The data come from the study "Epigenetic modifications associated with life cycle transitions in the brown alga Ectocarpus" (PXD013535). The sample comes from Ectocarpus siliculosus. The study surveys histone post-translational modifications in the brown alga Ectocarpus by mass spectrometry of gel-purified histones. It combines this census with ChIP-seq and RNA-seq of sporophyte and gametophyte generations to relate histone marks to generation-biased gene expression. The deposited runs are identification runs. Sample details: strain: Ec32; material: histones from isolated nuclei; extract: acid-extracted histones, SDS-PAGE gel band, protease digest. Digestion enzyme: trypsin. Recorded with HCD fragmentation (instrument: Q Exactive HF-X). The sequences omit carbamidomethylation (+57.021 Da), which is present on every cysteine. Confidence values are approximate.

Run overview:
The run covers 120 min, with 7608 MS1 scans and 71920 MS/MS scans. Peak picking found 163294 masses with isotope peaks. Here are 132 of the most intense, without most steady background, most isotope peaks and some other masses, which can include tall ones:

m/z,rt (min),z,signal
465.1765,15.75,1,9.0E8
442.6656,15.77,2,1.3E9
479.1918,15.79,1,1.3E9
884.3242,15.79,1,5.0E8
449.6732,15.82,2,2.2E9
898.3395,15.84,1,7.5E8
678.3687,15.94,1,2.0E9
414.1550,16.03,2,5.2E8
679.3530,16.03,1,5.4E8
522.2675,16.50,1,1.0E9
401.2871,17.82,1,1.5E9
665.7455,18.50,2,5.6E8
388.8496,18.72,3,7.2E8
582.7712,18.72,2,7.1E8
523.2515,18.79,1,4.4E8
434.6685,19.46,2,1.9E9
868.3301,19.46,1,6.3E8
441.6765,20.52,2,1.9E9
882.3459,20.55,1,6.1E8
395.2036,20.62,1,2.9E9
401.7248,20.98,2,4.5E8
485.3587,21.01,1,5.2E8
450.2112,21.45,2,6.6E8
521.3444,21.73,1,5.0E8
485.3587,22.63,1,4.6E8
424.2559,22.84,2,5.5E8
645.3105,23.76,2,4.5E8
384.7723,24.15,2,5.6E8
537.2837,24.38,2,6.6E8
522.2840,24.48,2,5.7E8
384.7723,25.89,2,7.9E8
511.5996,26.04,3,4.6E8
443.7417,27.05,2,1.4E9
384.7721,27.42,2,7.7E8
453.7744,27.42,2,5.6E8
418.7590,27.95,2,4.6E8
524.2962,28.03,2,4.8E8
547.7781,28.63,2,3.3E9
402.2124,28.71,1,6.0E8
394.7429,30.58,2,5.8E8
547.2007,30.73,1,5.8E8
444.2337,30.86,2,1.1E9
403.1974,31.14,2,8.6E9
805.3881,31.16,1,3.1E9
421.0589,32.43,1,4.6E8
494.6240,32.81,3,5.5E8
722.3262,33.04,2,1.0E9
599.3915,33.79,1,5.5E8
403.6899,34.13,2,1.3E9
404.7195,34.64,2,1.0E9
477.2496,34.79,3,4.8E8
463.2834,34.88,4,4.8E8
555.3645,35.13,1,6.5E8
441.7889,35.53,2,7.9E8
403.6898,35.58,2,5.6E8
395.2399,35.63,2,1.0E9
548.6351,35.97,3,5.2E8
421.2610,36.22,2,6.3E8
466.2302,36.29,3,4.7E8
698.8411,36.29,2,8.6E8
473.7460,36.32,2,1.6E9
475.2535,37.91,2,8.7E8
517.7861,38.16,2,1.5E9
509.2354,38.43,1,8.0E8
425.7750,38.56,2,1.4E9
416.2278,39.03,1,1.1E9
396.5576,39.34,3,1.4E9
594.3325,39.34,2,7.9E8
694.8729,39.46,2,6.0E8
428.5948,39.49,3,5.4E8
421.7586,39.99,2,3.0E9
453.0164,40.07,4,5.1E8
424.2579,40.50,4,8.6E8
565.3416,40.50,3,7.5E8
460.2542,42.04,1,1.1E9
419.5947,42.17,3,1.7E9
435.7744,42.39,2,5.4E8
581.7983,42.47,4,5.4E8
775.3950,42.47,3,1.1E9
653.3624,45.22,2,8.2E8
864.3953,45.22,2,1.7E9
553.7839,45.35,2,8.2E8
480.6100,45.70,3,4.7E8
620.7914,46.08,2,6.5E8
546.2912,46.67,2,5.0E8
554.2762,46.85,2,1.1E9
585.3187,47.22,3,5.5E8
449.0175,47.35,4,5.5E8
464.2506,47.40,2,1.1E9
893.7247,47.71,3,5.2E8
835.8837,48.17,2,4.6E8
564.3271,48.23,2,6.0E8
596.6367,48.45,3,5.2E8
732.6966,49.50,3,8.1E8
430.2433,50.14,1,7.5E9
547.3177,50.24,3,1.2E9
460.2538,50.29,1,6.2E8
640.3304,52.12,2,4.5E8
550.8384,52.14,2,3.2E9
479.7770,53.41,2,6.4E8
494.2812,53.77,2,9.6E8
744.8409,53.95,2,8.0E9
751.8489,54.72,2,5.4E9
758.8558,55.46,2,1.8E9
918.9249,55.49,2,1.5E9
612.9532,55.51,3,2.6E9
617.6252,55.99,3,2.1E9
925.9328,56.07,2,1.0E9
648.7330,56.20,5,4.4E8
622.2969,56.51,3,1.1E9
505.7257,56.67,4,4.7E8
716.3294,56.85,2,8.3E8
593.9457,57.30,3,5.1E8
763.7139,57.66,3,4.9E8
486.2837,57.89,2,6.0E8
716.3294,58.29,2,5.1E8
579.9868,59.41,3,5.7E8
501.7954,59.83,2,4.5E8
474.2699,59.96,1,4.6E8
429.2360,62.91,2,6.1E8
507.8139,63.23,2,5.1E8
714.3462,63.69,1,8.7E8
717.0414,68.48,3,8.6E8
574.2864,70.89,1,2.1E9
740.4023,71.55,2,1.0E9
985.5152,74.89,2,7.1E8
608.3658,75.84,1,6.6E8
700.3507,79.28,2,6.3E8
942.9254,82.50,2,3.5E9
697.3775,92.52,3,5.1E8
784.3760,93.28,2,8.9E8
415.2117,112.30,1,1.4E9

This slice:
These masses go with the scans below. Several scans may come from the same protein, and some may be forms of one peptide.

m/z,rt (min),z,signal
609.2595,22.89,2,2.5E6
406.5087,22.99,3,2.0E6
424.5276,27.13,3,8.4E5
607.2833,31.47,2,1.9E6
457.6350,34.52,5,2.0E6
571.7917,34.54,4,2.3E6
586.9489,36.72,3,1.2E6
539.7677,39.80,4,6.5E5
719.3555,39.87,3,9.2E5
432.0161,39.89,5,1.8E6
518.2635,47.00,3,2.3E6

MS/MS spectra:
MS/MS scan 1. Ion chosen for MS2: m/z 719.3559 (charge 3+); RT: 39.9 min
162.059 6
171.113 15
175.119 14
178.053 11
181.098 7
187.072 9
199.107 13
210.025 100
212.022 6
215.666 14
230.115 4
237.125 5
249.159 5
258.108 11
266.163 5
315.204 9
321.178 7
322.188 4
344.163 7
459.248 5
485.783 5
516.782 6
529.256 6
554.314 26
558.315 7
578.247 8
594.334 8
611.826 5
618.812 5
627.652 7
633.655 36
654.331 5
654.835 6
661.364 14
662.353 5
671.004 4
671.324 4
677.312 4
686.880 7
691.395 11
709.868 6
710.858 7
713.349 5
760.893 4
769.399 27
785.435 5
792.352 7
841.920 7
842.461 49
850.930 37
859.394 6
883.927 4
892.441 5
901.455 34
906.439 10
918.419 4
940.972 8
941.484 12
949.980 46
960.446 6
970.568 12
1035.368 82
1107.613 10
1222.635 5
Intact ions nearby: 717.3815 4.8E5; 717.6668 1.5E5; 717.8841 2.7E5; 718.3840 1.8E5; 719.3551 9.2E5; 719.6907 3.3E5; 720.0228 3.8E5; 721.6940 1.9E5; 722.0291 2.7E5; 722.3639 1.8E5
Assignments: {"175.119": "y1", "322.188": "y2", "459.248": "y3", "558.315": "y4", "785.435": "y7", "842.461": "y8", "970.568": "y9", "485.783": "y9++", "1107.613": "y10", "554.314": "y10++", "1222.635": "y11", "611.826": "y11++", "661.364": "y12++", "769.399": "y14++", "850.930": "y15++", "901.455": "y16++", "949.980": "y17++", "633.655": "y17+++", "258.108": "b3", "709.868": "y13-H2O++", "760.893": "y14-NH3++", "841.920": "y15-H2O++", "892.441": "y16-H2O++", "940.972": "y17-H2O++", "677.312": "b13-H2O++", "230.115": "a3", "713.349": "parent-H2O+++", "171.113": "internal GI", "181.098": "internal PT-H2O", "187.072": "internal GE", "199.107": "internal PT", "266.163": "internal HK", "578.247": "internal PTYTD"}
Sequence: AGEPTYTDVDHKGGGIVHFR, 0.99
Protein: RRM domain-containing protein (Esi_0000_0324, D8LB97)

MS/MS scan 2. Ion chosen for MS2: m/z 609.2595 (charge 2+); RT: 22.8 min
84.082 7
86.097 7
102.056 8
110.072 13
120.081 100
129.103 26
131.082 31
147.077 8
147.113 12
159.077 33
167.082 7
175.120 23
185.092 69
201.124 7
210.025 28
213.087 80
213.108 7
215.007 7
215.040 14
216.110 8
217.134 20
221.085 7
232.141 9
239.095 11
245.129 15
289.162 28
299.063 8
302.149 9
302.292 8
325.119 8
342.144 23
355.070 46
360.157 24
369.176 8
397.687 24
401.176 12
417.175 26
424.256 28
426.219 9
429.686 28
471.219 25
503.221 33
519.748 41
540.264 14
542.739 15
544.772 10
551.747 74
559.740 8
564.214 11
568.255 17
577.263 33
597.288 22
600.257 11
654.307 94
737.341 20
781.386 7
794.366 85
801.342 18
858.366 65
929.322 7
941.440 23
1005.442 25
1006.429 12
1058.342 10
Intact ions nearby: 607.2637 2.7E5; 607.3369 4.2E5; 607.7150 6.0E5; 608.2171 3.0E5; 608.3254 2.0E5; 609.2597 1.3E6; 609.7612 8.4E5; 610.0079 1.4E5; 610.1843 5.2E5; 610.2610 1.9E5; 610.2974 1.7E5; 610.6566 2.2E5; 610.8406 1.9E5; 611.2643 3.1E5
Assignments: {"175.120": "y1", "232.141": "y2", "289.162": "y3", "426.219": "y4", "540.264": "y6", "597.288": "y7", "654.307": "y8", "801.342": "y9", "401.176": "y9++", "858.366": "y10", "429.686": "y10++", "1005.442": "y11", "503.221": "y11++", "551.747": "y12++", "213.087": "b2", "360.157": "b3", "417.175": "b4", "564.214": "b5", "737.341": "y9-CH4SO", "369.176": "y9-CH4SO++", "794.366": "y10-CH4SO", "397.687": "y10-CH4SO++", "941.440": "y11-CH4SO", "471.219": "y11-CH4SO++", "519.748": "y12-CH4SO++", "342.144": "b3-H2O", "185.092": "a2", "577.263": "parent-CH4SO++", "600.257": "parent-H2O++", "217.134": "internal PF-CO", "245.129": "internal PF", "302.149": "internal PFG", "110.072": "imm H", "120.081": "imm F"}
Sequence: DPFGM[Oxidation]GGGGHGGR, 0.99
Protein: RRM domain-containing protein (Esi_0000_0324, D8LB97)

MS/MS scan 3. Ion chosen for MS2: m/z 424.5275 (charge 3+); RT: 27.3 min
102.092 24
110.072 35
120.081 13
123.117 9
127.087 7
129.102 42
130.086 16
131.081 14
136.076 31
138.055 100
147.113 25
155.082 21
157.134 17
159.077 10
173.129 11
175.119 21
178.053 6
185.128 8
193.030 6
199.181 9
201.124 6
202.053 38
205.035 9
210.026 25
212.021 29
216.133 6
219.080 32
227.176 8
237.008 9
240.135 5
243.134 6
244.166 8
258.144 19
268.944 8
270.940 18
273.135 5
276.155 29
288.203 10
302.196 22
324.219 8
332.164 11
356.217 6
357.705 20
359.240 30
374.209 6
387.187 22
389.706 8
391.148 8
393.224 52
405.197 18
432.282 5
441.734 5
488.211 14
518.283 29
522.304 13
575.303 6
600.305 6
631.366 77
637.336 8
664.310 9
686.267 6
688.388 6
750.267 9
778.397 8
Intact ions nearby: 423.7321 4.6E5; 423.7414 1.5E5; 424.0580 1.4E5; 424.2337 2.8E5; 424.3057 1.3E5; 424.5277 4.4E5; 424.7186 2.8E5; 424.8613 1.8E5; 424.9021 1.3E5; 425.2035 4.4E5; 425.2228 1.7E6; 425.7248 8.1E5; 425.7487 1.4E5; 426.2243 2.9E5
Assignments: {"175.119": "y1", "288.203": "y2", "359.240": "y3", "522.304": "y4", "637.336": "y5", "488.211": "b4", "750.267": "b6", "136.076": "imm Y"}
Sequence: TRDDM[Oxidation]DYALR, 0.90
Protein: RRM domain-containing protein (Esi_0000_0324, D8LB97)
Likely interfering peptide: AM[Oxidation]LIEEK, charge 2, m/z 425.22; its peaks: y1 147.113, b2 219.080, y2 276.155, b3 332.164, y3 405.197, y4 518.283, y5 631.366, y6 778.397

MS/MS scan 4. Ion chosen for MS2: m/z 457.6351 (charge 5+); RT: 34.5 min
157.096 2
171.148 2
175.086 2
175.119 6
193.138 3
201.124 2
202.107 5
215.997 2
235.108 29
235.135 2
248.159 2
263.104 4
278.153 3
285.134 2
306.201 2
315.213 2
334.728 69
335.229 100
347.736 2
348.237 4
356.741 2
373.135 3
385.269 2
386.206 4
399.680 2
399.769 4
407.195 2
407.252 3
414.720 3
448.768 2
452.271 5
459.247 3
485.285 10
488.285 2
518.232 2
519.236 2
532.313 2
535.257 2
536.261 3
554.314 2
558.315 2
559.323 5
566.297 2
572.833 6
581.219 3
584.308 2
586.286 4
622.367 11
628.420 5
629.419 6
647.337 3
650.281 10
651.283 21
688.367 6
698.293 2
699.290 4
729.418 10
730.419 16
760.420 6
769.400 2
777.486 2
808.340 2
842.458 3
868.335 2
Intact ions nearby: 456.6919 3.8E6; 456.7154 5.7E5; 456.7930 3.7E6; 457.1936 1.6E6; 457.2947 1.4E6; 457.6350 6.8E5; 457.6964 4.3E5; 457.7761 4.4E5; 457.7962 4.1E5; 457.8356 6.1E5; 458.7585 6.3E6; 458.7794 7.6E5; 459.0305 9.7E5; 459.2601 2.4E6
Compared with scan 1, this peptide measures about 128.09 Da heavier. The peaks in common include scan 1's y1, y3, y4, y8, y10++ and y14++. Moved by the same mass: scan 1's b3 to 386.206 (b4 here).
Assignments: {"175.119": "y1", "459.247": "y3", "558.315": "y4", "842.458": "y8", "554.314": "y10++", "769.400": "y14++", "386.206": "b4", "584.308": "b6", "566.297": "b6-H2O"}
Sequence: KAGEPTYTDVDHKGGGIVHFR, 0.90
Protein: RRM domain-containing protein (Esi_0000_0324, D8LB97)

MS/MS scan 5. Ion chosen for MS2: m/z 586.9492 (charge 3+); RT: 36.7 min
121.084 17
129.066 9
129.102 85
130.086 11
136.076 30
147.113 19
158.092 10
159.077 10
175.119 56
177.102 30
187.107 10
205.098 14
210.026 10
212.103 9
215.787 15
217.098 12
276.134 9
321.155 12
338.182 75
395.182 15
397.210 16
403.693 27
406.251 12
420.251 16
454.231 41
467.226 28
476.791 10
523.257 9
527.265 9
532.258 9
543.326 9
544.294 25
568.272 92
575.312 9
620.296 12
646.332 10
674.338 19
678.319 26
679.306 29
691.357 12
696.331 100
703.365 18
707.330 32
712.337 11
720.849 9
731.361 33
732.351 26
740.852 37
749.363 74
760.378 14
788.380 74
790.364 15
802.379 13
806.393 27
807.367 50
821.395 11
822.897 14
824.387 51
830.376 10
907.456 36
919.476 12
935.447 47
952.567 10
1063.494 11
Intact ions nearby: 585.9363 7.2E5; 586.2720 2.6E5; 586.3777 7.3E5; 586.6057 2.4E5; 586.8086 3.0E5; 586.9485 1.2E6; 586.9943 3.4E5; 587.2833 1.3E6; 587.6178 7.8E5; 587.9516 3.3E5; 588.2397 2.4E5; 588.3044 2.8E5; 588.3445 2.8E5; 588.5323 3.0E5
Assignments: {"175.119": "y1", "338.182": "y2", "467.226": "y3", "568.272": "y4", "696.331": "y5", "824.387": "y6", "720.849": "y13++", "749.363": "y14++", "822.897": "y15++", "731.361": "b9", "788.380": "b10", "935.447": "b11", "532.258": "b12++", "158.092": "y1-NH3", "321.155": "y2-NH3", "678.319": "y5-H2O", "679.306": "y5-NH3", "807.367": "y6-NH3", "403.693": "y6-H2O++", "712.337": "y13-NH3++", "740.852": "y14-NH3++", "523.257": "b12-H2O++", "703.365": "a9", "907.456": "a11", "129.066": "internal GA", "177.102": "internal GF-CO", "205.098": "internal GF", "276.134": "internal FQ", "136.076": "imm Y"}
Sequence: GGFGGR[Methyl]GGAGFQQTEYR, 0.98
Protein: RRM domain-containing protein (Esi_0000_0324, D8LB97)

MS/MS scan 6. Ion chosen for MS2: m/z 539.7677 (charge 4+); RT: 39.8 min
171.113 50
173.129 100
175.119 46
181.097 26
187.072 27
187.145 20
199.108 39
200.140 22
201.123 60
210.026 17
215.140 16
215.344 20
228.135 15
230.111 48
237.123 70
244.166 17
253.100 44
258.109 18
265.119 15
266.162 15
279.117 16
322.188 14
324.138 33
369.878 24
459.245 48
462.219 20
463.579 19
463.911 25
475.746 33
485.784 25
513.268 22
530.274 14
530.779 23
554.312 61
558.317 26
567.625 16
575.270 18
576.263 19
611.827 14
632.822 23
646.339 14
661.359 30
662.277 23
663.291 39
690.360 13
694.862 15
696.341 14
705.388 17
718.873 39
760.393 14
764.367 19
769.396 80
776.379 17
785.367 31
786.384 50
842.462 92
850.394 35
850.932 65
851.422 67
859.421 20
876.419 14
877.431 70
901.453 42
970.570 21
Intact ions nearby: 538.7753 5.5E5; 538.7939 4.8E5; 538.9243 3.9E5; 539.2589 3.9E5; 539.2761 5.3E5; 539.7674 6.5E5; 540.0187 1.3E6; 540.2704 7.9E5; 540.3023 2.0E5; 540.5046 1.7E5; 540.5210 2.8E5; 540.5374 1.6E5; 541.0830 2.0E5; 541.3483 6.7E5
The same neutral mass as scan 1, in a different charge state and at about the same time. The peaks in common include that scan's y9, y9++, y10++, y11++, y12++, y14++, y15++ and y16++.
Assignments: {"175.119": "y1", "322.188": "y2", "459.245": "y3", "558.317": "y4", "842.462": "y8", "970.570": "y9", "485.784": "y9++", "554.312": "y10++", "369.878": "y10+++", "611.827": "y11++", "661.359": "y12++", "718.873": "y13++", "769.396": "y14++", "513.268": "y14+++", "850.932": "y15++", "567.625": "y15+++", "901.453": "y16++", "258.109": "b3", "760.393": "y14-H2O++", "230.111": "a3", "228.135": "internal GGI"}
Sequence: AGEPTYTDVDHKGGGIVHFR, 0.99
Protein: RRM domain-containing protein (Esi_0000_0324, D8LB97)

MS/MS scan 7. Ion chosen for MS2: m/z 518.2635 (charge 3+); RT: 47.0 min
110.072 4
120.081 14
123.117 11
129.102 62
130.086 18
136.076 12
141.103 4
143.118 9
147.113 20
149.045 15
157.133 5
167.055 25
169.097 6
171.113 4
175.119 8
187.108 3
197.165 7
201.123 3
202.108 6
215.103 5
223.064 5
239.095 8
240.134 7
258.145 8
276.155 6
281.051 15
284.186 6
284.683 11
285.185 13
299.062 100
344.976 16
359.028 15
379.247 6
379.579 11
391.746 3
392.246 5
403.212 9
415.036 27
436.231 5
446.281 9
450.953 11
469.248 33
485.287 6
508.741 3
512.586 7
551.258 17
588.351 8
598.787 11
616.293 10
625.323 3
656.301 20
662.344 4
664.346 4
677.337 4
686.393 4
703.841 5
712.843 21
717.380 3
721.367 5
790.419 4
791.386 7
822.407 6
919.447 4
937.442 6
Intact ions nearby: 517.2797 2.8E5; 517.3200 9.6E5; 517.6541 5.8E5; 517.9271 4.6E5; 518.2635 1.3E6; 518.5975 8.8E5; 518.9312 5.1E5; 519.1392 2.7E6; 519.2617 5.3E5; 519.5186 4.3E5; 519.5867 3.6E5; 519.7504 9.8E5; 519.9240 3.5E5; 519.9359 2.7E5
Assignments: {"147.113": "y1", "276.155": "y2", "790.419": "y6", "469.248": "y7++", "598.787": "y10++", "656.301": "y11++", "712.843": "y12++", "616.293": "b6", "703.841": "b12++", "129.102": "y1-H2O", "130.086": "y1-NH3", "258.145": "y2-H2O", "508.741": "b9-NH3++", "512.586": "parent-NH3+++", "120.081": "imm F"}
Sequence: KLDGSDFRNPFEK, 0.99
Protein: RRM domain-containing protein (Esi_0000_0324, D8LB97)

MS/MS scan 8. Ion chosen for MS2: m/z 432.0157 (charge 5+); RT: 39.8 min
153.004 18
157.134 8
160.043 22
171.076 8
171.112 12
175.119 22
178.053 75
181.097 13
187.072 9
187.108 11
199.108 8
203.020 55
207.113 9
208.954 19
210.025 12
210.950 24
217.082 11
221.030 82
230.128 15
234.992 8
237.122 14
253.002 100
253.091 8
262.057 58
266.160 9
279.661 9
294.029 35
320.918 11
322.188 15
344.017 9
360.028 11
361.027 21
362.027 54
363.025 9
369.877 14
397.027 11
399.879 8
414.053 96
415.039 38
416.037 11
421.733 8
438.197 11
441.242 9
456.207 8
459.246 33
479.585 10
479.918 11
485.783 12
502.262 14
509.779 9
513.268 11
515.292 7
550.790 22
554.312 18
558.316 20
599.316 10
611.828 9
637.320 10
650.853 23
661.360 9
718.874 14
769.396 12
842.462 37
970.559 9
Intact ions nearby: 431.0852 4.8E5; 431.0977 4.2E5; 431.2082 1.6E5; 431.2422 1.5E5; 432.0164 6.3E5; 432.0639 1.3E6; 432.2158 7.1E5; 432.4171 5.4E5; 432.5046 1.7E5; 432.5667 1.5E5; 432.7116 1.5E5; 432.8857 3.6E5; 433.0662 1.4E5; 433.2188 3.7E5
The same neutral mass as scan 6, in a different charge state and at about the same time. The peaks in common include that scan's y9++, y10++, y10+++, y11++, y12++, y13++, y14++ and y14+++.
Assignments: {"175.119": "y1", "322.188": "y2", "459.246": "y3", "230.128": "y3++", "558.316": "y4", "279.661": "y4++", "842.462": "y8", "421.733": "y8++", "970.559": "y9", "485.783": "y9++", "554.312": "y10++", "369.877": "y10+++", "611.828": "y11++", "661.360": "y12++", "441.242": "y12+++", "718.874": "y13++", "479.585": "y13+++", "769.396": "y14++", "513.268": "y14+++", "456.207": "b5", "438.197": "b5-H2O", "479.918": "y13+++ iso1"}
Sequence: AGEPTYTDVDHKGGGIVHFR, 0.99
Protein: RRM domain-containing protein (Esi_0000_0324, D8LB97)

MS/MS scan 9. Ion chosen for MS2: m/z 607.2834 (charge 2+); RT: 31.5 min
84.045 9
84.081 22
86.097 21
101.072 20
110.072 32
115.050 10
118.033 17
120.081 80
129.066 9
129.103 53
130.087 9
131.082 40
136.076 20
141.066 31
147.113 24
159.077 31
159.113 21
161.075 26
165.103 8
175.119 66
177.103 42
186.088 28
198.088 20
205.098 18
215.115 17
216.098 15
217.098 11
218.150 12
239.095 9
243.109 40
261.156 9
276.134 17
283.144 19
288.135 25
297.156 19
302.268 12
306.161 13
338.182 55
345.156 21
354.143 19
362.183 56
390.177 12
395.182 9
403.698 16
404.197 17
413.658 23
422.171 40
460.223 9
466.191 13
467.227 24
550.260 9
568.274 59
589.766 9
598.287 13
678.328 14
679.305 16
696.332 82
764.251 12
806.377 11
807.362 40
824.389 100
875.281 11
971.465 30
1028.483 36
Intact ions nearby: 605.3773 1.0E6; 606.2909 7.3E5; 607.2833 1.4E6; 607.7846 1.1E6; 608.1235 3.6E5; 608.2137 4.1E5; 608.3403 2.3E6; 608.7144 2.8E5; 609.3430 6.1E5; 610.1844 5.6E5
Compared with scan 5, this peptide measures about 545.27 Da lighter. The peaks in common include scan 5's y1, y2, y3, y4, y5 and y6. Moved by the same mass, divided by the ion's charge: scan 5's b9 to 186.088 (b3 here), b10 to 243.109 (b4 here), b11 to 390.177 (b5 here), y15++ to 550.260 (y9++ here).
Assignments: {"175.119": "y1", "338.182": "y2", "467.227": "y3", "568.274": "y4", "696.332": "y5", "824.389": "y6", "971.465": "y7", "1028.483": "y8", "550.260": "y9++", "115.050": "b2", "186.088": "b3", "243.109": "b4", "390.177": "b5", "678.328": "y5-H2O", "679.305": "y5-NH3", "806.377": "y6-H2O", "807.362": "y6-NH3", "403.698": "y6-H2O++", "215.115": "a4", "362.183": "a5", "129.066": "internal GA", "177.103": "internal GF-CO", "205.098": "internal GF", "276.134": "internal FQ", "404.197": "internal FQQ", "84.045": "imm E-H2O", "101.072": "imm Q", "120.081": "imm F", "136.076": "imm Y"}
Sequence: GGAGFQQTEYR, 0.99
Protein: RRM domain-containing protein (Esi_0000_0324, D8LB97)

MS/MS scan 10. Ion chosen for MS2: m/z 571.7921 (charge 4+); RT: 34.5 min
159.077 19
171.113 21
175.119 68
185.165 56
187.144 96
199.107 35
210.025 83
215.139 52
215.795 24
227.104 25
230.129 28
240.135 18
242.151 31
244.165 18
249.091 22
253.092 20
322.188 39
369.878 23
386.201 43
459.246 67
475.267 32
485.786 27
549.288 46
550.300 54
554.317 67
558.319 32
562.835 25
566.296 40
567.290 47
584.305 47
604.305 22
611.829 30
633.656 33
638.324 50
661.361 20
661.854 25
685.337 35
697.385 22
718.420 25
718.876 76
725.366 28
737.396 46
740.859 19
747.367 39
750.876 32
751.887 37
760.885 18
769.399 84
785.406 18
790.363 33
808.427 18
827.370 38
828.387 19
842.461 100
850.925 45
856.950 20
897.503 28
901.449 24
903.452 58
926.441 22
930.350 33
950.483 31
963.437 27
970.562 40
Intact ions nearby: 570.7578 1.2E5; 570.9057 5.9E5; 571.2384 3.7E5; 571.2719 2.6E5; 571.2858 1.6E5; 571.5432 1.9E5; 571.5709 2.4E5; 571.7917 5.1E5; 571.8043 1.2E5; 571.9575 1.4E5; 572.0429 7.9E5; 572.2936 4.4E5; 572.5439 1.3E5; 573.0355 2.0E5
Same neutral mass as scan 4, at another charge and at about the same time. Shared peaks include that scan's b4, b6, y1, y3, y4, y8, y10++ and y14++.
Assignments: {"175.119": "y1", "322.188": "y2", "459.246": "y3", "230.129": "y3++", "558.319": "y4", "842.461": "y8", "970.562": "y9", "485.786": "y9++", "554.317": "y10++", "369.878": "y10+++", "611.829": "y11++", "661.361": "y12++", "718.876": "y13++", "769.399": "y14++", "850.925": "y15++", "901.449": "y16++", "633.656": "y17+++", "386.201": "b4", "584.305": "b6", "747.367": "b7", "963.437": "b9", "760.885": "y14-NH3++", "240.135": "b3-NH3", "566.296": "b6-H2O", "567.290": "parent-H2O++++", "171.113": "internal GI", "199.107": "internal PT", "227.104": "internal EP", "253.092": "internal DH"}
Sequence: KAGEPTYTDVDHKGGGIVHFR, 0.99
Protein: RRM domain-containing protein (Esi_0000_0324, D8LB97)

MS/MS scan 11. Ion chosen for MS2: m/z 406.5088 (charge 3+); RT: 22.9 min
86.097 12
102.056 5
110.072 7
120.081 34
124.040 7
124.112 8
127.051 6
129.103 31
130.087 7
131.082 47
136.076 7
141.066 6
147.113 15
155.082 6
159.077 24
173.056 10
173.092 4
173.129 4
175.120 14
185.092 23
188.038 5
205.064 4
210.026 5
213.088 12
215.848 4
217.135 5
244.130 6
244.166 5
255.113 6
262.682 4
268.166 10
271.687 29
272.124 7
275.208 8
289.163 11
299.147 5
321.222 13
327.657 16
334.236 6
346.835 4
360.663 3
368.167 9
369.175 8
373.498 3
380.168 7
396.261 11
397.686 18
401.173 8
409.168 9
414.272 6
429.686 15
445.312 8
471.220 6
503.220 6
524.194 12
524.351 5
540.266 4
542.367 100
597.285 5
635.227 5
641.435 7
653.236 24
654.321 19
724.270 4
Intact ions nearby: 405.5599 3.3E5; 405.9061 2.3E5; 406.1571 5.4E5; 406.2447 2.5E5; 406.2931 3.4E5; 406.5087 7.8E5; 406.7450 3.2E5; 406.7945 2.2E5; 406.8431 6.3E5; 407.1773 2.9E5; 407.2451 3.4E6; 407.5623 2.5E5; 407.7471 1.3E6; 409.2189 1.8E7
Same neutral mass as scan 2, at another charge and at about the same time. Recurring here: scan 2's b2, y1, y3, y6, y7, y9++, y10++ and y11++.
Assignments: {"175.120": "y1", "289.163": "y3", "540.266": "y6", "597.285": "y7", "299.147": "y7++", "327.657": "y8++", "401.173": "y9++", "429.686": "y10++", "503.220": "y11++", "368.167": "y12+++", "213.088": "b2", "369.175": "y9-CH4SO++", "397.686": "y10-CH4SO++", "471.220": "y11-CH4SO++", "185.092": "a2", "110.072": "imm H", "120.081": "imm F"}
Sequence: DPFGM[Oxidation]GGGGHGGR, 0.99
Protein: RRM domain-containing protein (Esi_0000_0324, D8LB97)

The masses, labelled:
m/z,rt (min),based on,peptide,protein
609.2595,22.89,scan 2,DPFGM[Oxidation]GGGGHGGR,RRM domain-containing protein (D8LB97)
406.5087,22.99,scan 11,DPFGM[Oxidation]GGGGHGGR,RRM domain-containing protein (D8LB97)
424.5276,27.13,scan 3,TRDDM[Oxidation]DYALR,RRM domain-containing protein (D8LB97)
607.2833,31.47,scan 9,GGAGFQQTEYR,RRM domain-containing protein (D8LB97)
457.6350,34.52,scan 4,KAGEPTYTDVDHKGGGIVHFR,RRM domain-containing protein (D8LB97)
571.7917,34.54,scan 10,KAGEPTYTDVDHKGGGIVHFR,RRM domain-containing protein (D8LB97)
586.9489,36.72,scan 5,GGFGGR[Methyl]GGAGFQQTEYR,RRM domain-containing protein (D8LB97)
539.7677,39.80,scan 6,AGEPTYTDVDHKGGGIVHFR,RRM domain-containing protein (D8LB97)
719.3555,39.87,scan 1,AGEPTYTDVDHKGGGIVHFR,RRM domain-containing protein (D8LB97)
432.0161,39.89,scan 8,AGEPTYTDVDHKGGGIVHFR,RRM domain-containing protein (D8LB97)
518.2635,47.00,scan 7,KLDGSDFRNPFEK,RRM domain-containing protein (D8LB97)

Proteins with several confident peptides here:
- Scans 1, 2, 3, 4, 5, 6, 7, 8, 9, 10 and 11: 7 peptides of RRM domain-containing protein (Esi_0000_0324, D8LB97). These scans cover residues 80-92, 102-118 and 139-182 of its 330 residues.